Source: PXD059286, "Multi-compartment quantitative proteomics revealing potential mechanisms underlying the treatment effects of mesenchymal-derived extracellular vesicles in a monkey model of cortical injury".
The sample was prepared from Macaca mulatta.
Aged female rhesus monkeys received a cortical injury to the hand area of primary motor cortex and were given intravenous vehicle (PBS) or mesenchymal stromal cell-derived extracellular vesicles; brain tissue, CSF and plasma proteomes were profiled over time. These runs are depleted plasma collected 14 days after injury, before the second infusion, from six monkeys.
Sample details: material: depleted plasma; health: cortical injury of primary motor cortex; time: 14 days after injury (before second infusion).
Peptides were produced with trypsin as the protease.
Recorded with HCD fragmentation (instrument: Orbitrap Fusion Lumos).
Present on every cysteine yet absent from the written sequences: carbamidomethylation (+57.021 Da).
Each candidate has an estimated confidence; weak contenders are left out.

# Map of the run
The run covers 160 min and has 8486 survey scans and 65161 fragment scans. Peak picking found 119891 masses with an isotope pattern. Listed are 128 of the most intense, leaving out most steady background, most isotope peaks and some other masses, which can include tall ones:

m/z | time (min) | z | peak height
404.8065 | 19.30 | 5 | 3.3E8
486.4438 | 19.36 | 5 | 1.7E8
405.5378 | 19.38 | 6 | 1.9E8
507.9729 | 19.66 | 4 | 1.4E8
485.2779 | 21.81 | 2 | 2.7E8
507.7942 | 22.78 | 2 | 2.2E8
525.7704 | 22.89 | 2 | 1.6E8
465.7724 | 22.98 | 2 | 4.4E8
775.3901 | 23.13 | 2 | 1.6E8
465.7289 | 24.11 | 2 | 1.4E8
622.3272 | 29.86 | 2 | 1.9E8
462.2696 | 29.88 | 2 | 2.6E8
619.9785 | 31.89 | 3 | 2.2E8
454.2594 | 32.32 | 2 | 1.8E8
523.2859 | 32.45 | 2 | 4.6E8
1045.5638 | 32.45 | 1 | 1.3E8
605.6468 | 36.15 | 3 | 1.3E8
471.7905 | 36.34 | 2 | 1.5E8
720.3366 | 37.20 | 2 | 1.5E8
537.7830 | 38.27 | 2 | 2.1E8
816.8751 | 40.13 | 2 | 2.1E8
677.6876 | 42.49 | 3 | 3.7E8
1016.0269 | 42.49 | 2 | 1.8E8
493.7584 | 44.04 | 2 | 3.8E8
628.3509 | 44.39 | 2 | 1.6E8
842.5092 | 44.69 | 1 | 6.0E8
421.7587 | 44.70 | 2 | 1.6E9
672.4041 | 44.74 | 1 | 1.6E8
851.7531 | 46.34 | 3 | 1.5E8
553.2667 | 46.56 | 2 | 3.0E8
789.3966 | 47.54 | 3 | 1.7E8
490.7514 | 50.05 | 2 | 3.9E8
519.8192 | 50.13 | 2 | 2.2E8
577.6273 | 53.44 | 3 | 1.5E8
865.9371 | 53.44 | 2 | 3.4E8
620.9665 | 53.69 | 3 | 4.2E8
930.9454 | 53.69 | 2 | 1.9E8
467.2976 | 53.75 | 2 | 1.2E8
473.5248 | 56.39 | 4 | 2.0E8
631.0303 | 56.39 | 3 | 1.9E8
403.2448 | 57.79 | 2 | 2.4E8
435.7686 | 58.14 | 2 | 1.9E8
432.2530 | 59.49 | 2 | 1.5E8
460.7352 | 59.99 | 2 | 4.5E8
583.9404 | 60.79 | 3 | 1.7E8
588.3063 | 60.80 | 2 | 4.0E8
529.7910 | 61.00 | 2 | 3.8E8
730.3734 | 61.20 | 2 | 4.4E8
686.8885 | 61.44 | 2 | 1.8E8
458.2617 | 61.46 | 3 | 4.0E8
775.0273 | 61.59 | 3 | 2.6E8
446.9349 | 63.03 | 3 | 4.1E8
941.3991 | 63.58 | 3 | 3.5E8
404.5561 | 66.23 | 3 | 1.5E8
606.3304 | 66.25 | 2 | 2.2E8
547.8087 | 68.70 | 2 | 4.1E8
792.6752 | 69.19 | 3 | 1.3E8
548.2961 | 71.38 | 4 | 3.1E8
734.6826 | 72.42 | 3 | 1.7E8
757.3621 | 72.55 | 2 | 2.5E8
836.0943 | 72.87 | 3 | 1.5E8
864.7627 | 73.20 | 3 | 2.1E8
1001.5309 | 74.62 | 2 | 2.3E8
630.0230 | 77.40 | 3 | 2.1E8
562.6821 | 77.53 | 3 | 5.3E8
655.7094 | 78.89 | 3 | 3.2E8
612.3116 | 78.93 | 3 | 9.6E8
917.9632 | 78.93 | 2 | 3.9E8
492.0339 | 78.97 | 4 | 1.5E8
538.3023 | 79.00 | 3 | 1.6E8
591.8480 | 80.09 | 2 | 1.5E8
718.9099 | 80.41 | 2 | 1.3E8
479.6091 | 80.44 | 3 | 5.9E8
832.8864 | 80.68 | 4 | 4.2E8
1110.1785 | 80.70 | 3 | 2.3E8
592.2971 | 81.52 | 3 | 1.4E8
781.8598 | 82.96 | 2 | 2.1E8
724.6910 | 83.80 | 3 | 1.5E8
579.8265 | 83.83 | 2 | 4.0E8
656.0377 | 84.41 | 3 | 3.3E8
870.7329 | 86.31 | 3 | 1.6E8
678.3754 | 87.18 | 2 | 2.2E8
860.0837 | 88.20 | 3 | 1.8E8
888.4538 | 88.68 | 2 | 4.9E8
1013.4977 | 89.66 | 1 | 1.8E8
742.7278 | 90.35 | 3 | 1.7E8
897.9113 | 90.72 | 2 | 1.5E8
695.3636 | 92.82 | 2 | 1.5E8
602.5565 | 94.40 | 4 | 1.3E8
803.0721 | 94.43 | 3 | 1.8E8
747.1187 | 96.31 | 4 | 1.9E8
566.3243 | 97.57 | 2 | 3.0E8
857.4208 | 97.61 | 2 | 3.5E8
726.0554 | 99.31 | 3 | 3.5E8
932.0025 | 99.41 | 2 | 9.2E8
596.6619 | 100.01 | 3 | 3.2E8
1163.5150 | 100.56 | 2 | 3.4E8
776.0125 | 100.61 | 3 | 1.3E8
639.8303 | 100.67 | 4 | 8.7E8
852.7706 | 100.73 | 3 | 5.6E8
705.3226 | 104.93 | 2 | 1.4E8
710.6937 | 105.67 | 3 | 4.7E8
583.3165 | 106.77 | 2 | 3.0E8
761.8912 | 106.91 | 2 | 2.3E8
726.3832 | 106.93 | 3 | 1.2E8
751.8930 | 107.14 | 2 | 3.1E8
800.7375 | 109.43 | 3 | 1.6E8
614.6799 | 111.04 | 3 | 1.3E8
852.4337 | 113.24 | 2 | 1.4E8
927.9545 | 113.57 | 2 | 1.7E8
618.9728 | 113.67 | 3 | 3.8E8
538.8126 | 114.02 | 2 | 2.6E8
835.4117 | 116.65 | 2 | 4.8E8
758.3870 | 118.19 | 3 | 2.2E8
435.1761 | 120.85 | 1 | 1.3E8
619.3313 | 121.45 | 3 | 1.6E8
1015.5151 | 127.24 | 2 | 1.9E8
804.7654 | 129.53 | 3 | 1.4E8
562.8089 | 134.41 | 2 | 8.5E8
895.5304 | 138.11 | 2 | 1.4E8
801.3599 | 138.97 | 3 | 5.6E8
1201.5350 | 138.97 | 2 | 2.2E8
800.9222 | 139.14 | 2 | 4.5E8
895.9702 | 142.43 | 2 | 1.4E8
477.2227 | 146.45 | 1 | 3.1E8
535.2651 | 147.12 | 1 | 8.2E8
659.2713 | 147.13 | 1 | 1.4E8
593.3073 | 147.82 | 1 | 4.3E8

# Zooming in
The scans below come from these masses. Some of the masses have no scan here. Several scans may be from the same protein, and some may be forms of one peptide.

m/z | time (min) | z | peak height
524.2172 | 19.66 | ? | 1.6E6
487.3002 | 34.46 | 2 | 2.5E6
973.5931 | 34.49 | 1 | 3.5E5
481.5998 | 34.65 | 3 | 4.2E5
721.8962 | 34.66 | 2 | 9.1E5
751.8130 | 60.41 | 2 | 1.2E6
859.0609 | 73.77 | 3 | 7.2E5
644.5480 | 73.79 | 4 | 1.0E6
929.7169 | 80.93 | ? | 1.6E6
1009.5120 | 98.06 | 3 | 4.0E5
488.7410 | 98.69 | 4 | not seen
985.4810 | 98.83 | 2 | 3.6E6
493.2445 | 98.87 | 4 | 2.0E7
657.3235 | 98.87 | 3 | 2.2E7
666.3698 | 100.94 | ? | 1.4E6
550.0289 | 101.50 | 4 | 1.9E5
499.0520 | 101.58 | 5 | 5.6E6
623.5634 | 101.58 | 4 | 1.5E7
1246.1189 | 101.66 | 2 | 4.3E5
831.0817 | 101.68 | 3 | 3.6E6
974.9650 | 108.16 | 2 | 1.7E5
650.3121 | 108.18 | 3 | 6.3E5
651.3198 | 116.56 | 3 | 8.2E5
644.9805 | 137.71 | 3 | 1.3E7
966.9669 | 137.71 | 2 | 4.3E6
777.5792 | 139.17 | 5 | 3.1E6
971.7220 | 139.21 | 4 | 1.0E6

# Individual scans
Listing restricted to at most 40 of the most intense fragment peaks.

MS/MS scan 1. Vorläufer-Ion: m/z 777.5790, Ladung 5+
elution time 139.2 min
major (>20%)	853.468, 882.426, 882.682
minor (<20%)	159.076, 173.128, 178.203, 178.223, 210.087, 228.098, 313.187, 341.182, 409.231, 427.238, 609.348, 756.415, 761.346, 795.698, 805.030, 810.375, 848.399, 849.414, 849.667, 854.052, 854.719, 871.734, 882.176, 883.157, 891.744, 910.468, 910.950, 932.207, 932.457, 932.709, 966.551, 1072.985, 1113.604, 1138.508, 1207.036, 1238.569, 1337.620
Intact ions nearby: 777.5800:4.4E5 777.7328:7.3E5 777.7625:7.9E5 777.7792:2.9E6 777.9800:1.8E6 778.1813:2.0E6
Explained peaks:
* 409.231 = y3
* 609.348 = y5
* 756.415 = y6
* 853.468 = y7
* 427.238 = y7++
* 966.551 = y8
* 159.076 = b2
* 228.098 = b3-H2O
* 341.182 = b4-H2O
Peptide: ASSIMDELFQDRFFAREPQDSYHFLPFSLPHR
Match confidence: 60%

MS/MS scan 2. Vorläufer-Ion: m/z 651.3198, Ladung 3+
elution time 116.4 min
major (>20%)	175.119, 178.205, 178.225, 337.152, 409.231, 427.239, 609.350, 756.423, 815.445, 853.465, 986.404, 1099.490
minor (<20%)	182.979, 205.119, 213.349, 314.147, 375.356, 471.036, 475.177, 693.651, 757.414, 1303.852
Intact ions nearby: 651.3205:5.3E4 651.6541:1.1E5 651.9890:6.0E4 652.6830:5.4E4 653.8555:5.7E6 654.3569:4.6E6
Explained peaks:
* 175.119 = y1
* 409.231 = y3
* 205.119 = y3++
* 609.350 = y5
* 756.423 = y6
* 853.465 = y7
* 427.239 = y7++
* 337.152 = b3
* 986.404 = b8
* 1099.490 = b9
Peptide: (-18.01)-EPQDSYHFLPFSLPHR
Match confidence: 35%

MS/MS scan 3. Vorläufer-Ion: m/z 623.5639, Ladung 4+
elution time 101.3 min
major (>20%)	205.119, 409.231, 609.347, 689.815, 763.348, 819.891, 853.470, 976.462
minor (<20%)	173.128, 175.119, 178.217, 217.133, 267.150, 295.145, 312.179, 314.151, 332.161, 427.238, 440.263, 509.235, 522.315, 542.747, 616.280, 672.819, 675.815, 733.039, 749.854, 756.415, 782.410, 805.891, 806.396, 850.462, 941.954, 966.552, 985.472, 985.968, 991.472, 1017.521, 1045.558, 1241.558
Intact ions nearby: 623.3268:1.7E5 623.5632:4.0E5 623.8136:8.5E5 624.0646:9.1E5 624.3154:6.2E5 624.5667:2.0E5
Explained peaks:
* 175.119 = y1
* 312.179 = y2
* 409.231 = y3
* 205.119 = y3++
* 522.315 = y4
* 609.347 = y5
* 756.415 = y6
* 853.470 = y7
* 427.238 = y7++
* 966.552 = y8
* 733.039 = y18+++
* 295.145 = b2
* 991.472 = b8
* 1241.558 = b10
* 689.815 = b11++
* 763.348 = b12++
* 509.235 = b12+++
* 819.891 = b13++
* 941.954 = b15++
* 985.472 = b16++
* 976.462 = b16-H2O++
* 267.150 = a2
* 314.151 = PFS-H2O internal
* 332.161 = PFS internal
* 985.968 = b16++ iso1
Peptide: FFAREPQDSYHFLPFSLPHR
Match confidence: 99%

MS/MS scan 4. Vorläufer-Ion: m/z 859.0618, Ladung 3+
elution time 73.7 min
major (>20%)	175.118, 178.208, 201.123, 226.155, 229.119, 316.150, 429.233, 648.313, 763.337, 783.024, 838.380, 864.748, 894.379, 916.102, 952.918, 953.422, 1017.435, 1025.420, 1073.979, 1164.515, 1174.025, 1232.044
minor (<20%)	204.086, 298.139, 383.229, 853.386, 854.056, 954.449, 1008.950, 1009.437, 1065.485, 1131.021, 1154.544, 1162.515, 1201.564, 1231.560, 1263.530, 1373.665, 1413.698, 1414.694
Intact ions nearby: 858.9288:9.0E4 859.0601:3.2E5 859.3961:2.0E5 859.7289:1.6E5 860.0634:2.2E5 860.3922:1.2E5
Explained peaks:
* 175.118 = y1
* 648.313 = y5
* 763.337 = y6
* 894.379 = y7
* 1025.420 = y8
* 1263.530 = y10
* 838.380 = y13++
* 952.918 = y15++
* 1017.435 = y16++
* 1073.979 = y17++
* 1174.025 = y19++
* 783.024 = y19+++
* 1231.560 = y20++
* 229.119 = b2
* 316.150 = b3
* 429.233 = b4
* 1413.698 = b12
* 298.139 = b3-H2O
* 201.123 = a2
* 853.386 = prec-NH3+++
* 953.422 = y15++ iso1
* 1414.694 = b12 iso1
Peptide: IDSLLENDRQQTHMMDVMQDR
Match confidence: 99%

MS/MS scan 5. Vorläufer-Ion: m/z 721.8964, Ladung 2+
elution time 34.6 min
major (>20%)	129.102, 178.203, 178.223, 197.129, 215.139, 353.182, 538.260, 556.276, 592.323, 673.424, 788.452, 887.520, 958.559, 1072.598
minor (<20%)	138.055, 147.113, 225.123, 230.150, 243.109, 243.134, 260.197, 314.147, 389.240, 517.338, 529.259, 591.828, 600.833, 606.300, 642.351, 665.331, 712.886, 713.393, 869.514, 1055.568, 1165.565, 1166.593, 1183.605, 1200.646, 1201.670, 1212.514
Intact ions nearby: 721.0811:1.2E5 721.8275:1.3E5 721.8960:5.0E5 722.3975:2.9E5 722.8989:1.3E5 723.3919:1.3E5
Explained peaks:
* 147.113 = y1
* 260.197 = y2
* 389.240 = y3
* 517.338 = y4
* 673.424 = y6
* 788.452 = y7
* 887.520 = y8
* 958.559 = y9
* 1072.598 = y10
* 1200.646 = y11
* 600.833 = y11++
* 243.134 = b2
* 556.276 = b5
* 1183.605 = b11
* 129.102 = y1-H2O
* 869.514 = y8-H2O
* 1055.568 = y10-NH3
* 591.828 = y11-H2O++
* 592.323 = y11-NH3++
* 225.123 = b2-H2O
* 353.182 = b3-H2O
* 538.260 = b5-H2O
* 215.139 = a2
* 712.886 = prec-H2O++
* 243.109 = QN internal
* 314.147 = QNA internal
* 713.393 = prec-H2O++ iso1
Peptide: EIQNAVN(+0.98)GVKEIK
Match confidence: 99%

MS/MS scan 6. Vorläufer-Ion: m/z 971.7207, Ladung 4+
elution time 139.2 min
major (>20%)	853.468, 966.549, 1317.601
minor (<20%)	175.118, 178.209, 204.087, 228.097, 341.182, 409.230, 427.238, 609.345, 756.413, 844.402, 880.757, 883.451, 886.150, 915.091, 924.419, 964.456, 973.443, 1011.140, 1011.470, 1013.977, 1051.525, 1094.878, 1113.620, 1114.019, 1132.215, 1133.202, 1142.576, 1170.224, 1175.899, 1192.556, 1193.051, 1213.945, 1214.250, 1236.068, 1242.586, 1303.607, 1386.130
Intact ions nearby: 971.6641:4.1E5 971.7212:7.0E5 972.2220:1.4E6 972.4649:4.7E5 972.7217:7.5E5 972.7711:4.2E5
Against scan 3, this peptide measures about 1392.63 Da heavier. Shared peaks include that scan's y1, y3, y5, y6, y7, y7++ and y8. Moved by the same mass, divided by the ion's charge: scan 3's b11++ to 1386.130 (b23++ here), b12+++ to 973.443 (b24+++ here).
Explained peaks:
* 175.118 = y1
* 409.230 = y3
* 609.345 = y5
* 756.413 = y6
* 853.468 = y7
* 427.238 = y7++
* 966.549 = y8
* 1113.620 = y9
* 1132.215 = y27+++
* 1175.899 = y28+++
* 844.402 = b14++
* 1192.556 = b20++
* 1236.068 = b21++
* 1317.601 = b22++
* 1386.130 = b23++
* 924.419 = b23+++
* 973.443 = b24+++
* 1011.140 = b25+++
* 228.097 = b3-H2O
* 341.182 = b4-H2O
* 1013.977 = b17-NH3++
* 1011.470 = b25+++ iso1
* 1193.051 = b20++ iso1
Peptide: ASSIMDELFQDRFFAREPQDSYHFLPFSLPHR
Match confidence: 90%

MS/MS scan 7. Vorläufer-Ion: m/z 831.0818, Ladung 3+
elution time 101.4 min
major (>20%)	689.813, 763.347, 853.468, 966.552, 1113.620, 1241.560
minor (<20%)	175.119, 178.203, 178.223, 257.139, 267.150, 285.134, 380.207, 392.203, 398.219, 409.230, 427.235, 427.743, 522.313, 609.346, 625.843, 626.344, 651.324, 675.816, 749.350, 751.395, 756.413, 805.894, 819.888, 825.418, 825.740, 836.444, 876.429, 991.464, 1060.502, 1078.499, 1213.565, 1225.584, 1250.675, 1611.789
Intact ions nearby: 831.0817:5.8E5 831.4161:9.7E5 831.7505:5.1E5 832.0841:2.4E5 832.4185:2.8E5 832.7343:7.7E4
The same neutral mass as scan 3, in a different charge state and at about the same time. Shared peaks include scan 3's y1, y3, y4, y5, y6, y7, y7++ and y8.
Explained peaks:
* 175.119 = y1
* 409.230 = y3
* 522.313 = y4
* 609.346 = y5
* 756.413 = y6
* 853.468 = y7
* 427.235 = y7++
* 966.552 = y8
* 1113.620 = y9
* 1250.675 = y10
* 625.843 = y10++
* 651.324 = b5
* 876.429 = b7
* 991.464 = b8
* 1078.499 = b9
* 1241.560 = b10
* 689.813 = b11++
* 763.347 = b12++
* 819.888 = b13++
* 392.203 = y3-NH3
* 836.444 = y7-NH3
* 267.150 = a2
* 1213.565 = a10
* 257.139 = HF-CO internal
* 285.134 = HF internal
* 398.219 = HFL internal
* 626.344 = y10++ iso1
Peptide: FFAREPQDSYHFLPFSLPHR
Match confidence: 99%

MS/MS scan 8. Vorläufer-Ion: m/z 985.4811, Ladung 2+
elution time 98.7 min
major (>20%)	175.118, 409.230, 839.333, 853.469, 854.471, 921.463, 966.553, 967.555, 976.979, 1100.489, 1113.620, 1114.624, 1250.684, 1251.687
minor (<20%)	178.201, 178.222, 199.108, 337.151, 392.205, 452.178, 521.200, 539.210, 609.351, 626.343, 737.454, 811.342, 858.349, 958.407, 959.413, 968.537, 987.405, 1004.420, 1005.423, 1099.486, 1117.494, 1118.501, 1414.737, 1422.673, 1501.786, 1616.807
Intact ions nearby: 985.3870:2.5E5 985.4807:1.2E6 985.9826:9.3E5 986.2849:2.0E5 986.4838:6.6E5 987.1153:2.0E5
Relative to scan 7, the neutral mass is about 521.28 Da lighter. Shared peaks include scan 7's y1, y3, y5, y7, y8, y9 and y10.
Explained peaks:
* 175.118 = y1
* 409.230 = y3
* 609.351 = y5
* 853.469 = y7
* 966.553 = y8
* 1113.620 = y9
* 1250.684 = y10
* 1004.420 = b8
* 1117.494 = b9
* 392.205 = y3-NH3
* 337.151 = b3-H2O
* 452.178 = b4-H2O
* 539.210 = b5-H2O
* 839.333 = b7-H2O
* 1099.486 = b9-H2O
* 199.108 = a2
* 976.979 = prec-NH3++
* 1005.423 = b8 iso1
* 1100.489 = b9-H2O iso1
Peptide: EPQDSYHFLPFSLPHR
Match confidence: 90%

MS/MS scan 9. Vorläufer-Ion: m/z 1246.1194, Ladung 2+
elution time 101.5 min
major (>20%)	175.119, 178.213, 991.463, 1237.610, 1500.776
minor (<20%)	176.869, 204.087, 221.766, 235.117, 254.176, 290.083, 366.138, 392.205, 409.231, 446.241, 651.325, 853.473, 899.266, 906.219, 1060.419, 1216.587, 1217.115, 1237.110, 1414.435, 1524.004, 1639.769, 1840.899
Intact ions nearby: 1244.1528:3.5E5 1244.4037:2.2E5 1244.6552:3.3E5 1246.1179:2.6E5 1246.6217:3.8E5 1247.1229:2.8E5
The same neutral mass as scan 7, at another charge and at about the same time. Shared peaks include scan 7's b5, b8, y1, y3 and y7.
Explained peaks:
* 175.119 = y1
* 409.231 = y3
* 853.473 = y7
* 1500.776 = y12
* 1840.899 = y15
* 651.325 = b5
* 991.463 = b8
* 392.205 = y3-NH3
* 1237.110 = prec-H2O++
* 1237.610 = prec-NH3++
* 235.117 = PH internal
Peptide: FFAREPQDSYHFLPFSLPHR
Match confidence: 90%

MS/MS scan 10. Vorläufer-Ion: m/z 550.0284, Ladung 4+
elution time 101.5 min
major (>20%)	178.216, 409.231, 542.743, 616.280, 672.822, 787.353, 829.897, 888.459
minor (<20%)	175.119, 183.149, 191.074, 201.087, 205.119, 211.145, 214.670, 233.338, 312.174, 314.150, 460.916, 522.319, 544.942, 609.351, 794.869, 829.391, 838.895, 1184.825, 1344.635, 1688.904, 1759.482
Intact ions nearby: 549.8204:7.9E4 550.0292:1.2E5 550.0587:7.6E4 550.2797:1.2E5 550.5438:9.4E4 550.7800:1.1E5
Compared with scan 8, the neutral mass is about 227.14 Da heavier. Recurring here: scan 8's y1, y3 and y5. Moved by the same mass: that scan's b9 to 1344.635 (b11 here).
Explained peaks:
* 175.119 = y1
* 312.174 = y2
* 409.231 = y3
* 205.119 = y3++
* 522.319 = y4
* 609.351 = y5
* 542.743 = b9++
* 616.280 = b10++
* 1344.635 = b11
* 672.822 = b11++
* 794.869 = b13++
* 829.391 = b14-H2O++
* 829.897 = b14-NH3++
* 183.149 = LP-CO internal
* 211.145 = LP internal
Peptide: AREPQDSYHFLPFSLPHR
Match confidence: 90%

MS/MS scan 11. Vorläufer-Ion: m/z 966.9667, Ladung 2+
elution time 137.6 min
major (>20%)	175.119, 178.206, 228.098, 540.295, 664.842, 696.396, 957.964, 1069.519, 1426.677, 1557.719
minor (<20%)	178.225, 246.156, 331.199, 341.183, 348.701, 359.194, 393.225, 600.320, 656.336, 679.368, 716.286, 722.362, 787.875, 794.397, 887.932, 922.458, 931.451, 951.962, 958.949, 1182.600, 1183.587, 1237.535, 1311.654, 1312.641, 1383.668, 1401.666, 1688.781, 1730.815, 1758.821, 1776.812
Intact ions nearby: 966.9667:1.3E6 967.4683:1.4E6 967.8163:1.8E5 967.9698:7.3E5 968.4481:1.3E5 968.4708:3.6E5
Explained peaks:
* 175.119 = y1
* 246.156 = y2
* 393.225 = y3
* 540.295 = y4
* 696.396 = y5
* 600.320 = y9++
* 664.842 = y10++
* 722.362 = y11++
* 787.875 = y12++
* 887.932 = y14++
* 931.451 = y15++
* 359.194 = b4
* 1237.535 = b11
* 1758.821 = b15
* 679.368 = y5-NH3
* 794.397 = y6-NH3
* 922.458 = y7-NH3
* 1069.519 = y8-NH3
* 1182.600 = y9-NH3
* 1311.654 = y10-NH3
* 656.336 = y10-NH3++
* 1426.677 = y11-NH3
* 1557.719 = y12-NH3
* 228.098 = b3-H2O
* 341.183 = b4-H2O
* 716.286 = b7-H2O
* 331.199 = a4
* 1730.815 = a15
* 957.964 = prec-H2O++
Peptide: ASSIMDELFQDRFFAR
Match confidence: 99%

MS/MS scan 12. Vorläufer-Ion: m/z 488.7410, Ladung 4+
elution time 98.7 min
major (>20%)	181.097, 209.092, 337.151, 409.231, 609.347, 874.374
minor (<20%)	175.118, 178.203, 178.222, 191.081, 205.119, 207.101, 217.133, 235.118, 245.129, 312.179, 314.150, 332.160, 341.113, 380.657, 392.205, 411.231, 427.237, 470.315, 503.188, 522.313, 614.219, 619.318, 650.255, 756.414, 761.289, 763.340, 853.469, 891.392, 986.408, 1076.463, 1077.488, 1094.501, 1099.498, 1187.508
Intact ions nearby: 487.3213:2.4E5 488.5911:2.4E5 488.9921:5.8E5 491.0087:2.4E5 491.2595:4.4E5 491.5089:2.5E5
Against scan 8, this peptide measures about 18.01 Da lighter. The peaks in common include that scan's y1, y3, y5 and y7. Moved by the same mass: scan 8's b8 to 986.408.
Explained peaks:
* 175.118 = y1
* 312.179 = y2
* 409.231 = y3
* 205.119 = y3++
* 522.313 = y4
* 609.347 = y5
* 756.414 = y6
* 853.469 = y7
* 427.237 = y7++
* 209.092 = b2
* 337.151 = b3
* 986.408 = b8
* 392.205 = y3-NH3
* 191.081 = b2-H2O
* 181.097 = a2
* 217.133 = PF-CO internal
* 235.118 = PH internal
* 245.129 = PF internal
* 314.150 = PFS-H2O internal
* 332.160 = PFS internal
* 503.188 = DSYH internal
Peptide: (-18.01)-EPQDSYHFLPFSLPHR
Match confidence: 70%

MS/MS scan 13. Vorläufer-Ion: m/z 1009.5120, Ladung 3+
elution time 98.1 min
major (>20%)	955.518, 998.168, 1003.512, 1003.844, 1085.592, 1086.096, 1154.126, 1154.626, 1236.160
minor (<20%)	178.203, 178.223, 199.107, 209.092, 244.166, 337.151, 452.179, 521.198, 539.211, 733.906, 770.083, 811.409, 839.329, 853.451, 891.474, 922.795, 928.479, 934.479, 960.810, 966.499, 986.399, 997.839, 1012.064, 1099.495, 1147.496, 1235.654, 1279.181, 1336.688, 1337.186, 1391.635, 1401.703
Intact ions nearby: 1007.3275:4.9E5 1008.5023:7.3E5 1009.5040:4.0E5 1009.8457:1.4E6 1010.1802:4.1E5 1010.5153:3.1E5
Explained peaks:
* 244.166 = y2
* 955.518 = y15++
* 1012.064 = y16++
* 1085.592 = y17++
* 1154.126 = y18++
* 1235.654 = y19++
* 1279.181 = y20++
* 1336.688 = y21++
* 966.499 = y23+++
* 209.092 = b2-H2O
* 337.151 = b3-H2O
* 452.179 = b4-H2O
* 539.211 = b5-H2O
* 839.329 = b7-H2O
* 986.399 = b8-H2O
* 1099.495 = b9-H2O
* 199.107 = a2
* 1003.512 = prec-H2O+++
* 1003.844 = prec-NH3+++
* 1086.096 = y17++ iso1
* 1154.626 = y18++ iso1
* 1236.160 = y19++ iso1
* 1337.186 = y21++ iso1
Peptide: EPQDSYHFLPFSLPHRRPHFFFPK
Match confidence: 90%

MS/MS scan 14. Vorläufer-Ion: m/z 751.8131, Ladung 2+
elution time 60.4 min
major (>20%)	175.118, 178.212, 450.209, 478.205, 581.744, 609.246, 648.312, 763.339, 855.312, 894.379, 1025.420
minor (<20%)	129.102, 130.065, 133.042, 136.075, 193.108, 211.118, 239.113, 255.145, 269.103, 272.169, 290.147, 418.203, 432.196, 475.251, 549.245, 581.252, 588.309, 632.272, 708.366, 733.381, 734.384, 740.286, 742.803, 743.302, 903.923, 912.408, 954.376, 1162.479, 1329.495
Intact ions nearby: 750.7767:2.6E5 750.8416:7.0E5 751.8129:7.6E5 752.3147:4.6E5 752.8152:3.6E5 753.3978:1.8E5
Compared with scan 4, the neutral mass is about 1072.55 Da lighter. Recurring here: that scan's y1, y5, y6, y7 and y8.
Explained peaks:
* 175.118 = y1
* 290.147 = y2
* 418.203 = y3
* 549.245 = y4
* 648.312 = y5
* 763.339 = y6
* 894.379 = y7
* 1025.420 = y8
* 1162.479 = y9
* 581.744 = y9++
* 632.272 = y10++
* 478.205 = b4
* 609.246 = b5
* 740.286 = b6
* 855.312 = b7
* 954.376 = b8
* 450.209 = a4
* 581.252 = a5
* 742.803 = prec-H2O++
* 743.302 = prec-NH3++
* 211.118 = TH-CO internal
* 239.113 = TH internal
Peptide: (-17.03)-QQTHMMDVMQDR
Match confidence: 99%

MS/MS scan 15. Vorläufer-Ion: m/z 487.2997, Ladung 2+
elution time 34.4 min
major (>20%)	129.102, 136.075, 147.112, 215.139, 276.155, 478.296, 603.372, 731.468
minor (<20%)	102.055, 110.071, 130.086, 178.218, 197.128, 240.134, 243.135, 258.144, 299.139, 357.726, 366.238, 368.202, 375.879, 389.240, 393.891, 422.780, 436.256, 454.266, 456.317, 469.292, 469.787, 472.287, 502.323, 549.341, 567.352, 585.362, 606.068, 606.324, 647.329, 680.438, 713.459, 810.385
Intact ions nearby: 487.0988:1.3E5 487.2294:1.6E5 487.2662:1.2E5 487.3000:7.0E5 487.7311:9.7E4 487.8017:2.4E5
Explained peaks:
* 147.112 = y1
* 276.155 = y2
* 389.240 = y3
* 502.323 = y4
* 603.372 = y5
* 731.468 = y6
* 366.238 = y6++
* 422.780 = y7++
* 243.135 = b2
* 585.362 = b5
* 129.102 = y1-H2O
* 130.086 = y1-NH3
* 258.144 = y2-H2O
* 713.459 = y6-H2O
* 357.726 = y6-NH3++
* 454.266 = b4-H2O
* 567.352 = b5-H2O
* 680.438 = b6-H2O
* 102.055 = a1
* 215.139 = a2
* 478.296 = prec-H2O++
* 456.317 = IKTL internal
Peptide: EIKTLIEK
Match confidence: 99%

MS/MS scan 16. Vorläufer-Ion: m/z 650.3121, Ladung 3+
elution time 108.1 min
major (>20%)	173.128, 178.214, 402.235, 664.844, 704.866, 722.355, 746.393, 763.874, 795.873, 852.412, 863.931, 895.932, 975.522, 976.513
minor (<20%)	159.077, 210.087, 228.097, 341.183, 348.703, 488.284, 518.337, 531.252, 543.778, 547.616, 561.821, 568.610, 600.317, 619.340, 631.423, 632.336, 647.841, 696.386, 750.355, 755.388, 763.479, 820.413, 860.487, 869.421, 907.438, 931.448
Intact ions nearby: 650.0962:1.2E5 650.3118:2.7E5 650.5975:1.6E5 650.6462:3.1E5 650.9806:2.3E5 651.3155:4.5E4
Compared with scan 11, the neutral mass is about 16.00 Da heavier. Recurring here: that scan's y5, y9++, y10++ and y11++. Shifted by that mass, divided by the ion's charge: scan 11's y12++ to 795.873, y14++ to 895.932.
Explained peaks:
* 696.386 = y5
* 348.703 = y5++
* 543.778 = y8++
* 600.317 = y9++
* 664.844 = y10++
* 722.355 = y11++
* 795.873 = y12++
* 852.412 = y13++
* 568.610 = y13+++
* 895.932 = y14++
* 159.077 = b2
* 763.874 = y12-CH4SO++
* 820.413 = y13-CH4SO++
* 863.931 = y14-CH4SO++
* 228.097 = b3-H2O
* 341.183 = b4-H2O
Peptide: ASSIM(+15.99)DELFQDRFFAR
Match confidence: 99%

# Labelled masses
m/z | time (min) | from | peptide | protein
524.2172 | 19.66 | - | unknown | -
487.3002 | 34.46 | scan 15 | EIKTLIEK | CLU
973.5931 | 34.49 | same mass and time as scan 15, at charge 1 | EIKTLIEK | CLU
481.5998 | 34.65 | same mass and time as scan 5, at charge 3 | EIQNAVN(+0.98)GVKEIK | CLU
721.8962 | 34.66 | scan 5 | EIQNAVN(+0.98)GVKEIK | CLU
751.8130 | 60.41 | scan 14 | (-17.03)-QQTHMMDVMQDR | CLU
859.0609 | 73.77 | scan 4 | IDSLLENDRQQTHMMDVMQDR | CLU
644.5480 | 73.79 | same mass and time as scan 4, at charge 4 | IDSLLENDRQQTHMMDVMQDR | CLU
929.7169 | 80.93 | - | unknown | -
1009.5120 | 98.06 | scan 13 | EPQDSYHFLPFSLPHRRPHFFFPK | CLU
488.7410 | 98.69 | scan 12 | (-18.01)-EPQDSYHFLPFSLPHR (uncertain) | CLU, if the peptide is right
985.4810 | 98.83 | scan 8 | EPQDSYHFLPFSLPHR | CLU
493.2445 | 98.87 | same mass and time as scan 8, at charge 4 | EPQDSYHFLPFSLPHR | CLU
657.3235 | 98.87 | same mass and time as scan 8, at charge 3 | EPQDSYHFLPFSLPHR | CLU
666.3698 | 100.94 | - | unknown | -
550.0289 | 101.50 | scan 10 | AREPQDSYHFLPFSLPHR | CLU
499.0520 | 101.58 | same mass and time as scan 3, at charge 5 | FFAREPQDSYHFLPFSLPHR | CLU
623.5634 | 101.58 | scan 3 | FFAREPQDSYHFLPFSLPHR | CLU
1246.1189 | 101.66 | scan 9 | FFAREPQDSYHFLPFSLPHR | CLU
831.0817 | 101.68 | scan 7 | FFAREPQDSYHFLPFSLPHR | CLU
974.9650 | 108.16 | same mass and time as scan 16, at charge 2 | ASSIM(+15.99)DELFQDRFFAR | CLU
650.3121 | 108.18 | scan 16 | ASSIM(+15.99)DELFQDRFFAR | CLU
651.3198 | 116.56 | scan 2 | (-18.01)-EPQDSYHFLPFSLPHR (only a guess) | CLU, if the peptide is right
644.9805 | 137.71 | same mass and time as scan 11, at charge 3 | ASSIMDELFQDRFFAR | CLU
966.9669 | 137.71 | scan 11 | ASSIMDELFQDRFFAR | CLU
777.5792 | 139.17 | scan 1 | ASSIMDELFQDRFFAREPQDSYHFLPFSLPHR (uncertain) | CLU, if the peptide is right
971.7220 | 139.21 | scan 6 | ASSIMDELFQDRFFAREPQDSYHFLPFSLPHR | CLU

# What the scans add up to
- Scans 3, 4, 5, 6, 7, 8, 9, 10, 11, 13, 14, 15 and 16: 10 peptides of Clusterin (CLU, A0A5F7ZJ02). These scans cover residues 85-102, 199-219 and 223-262 of its 489 residues. Scans 1, 2 and 12 may belong here too.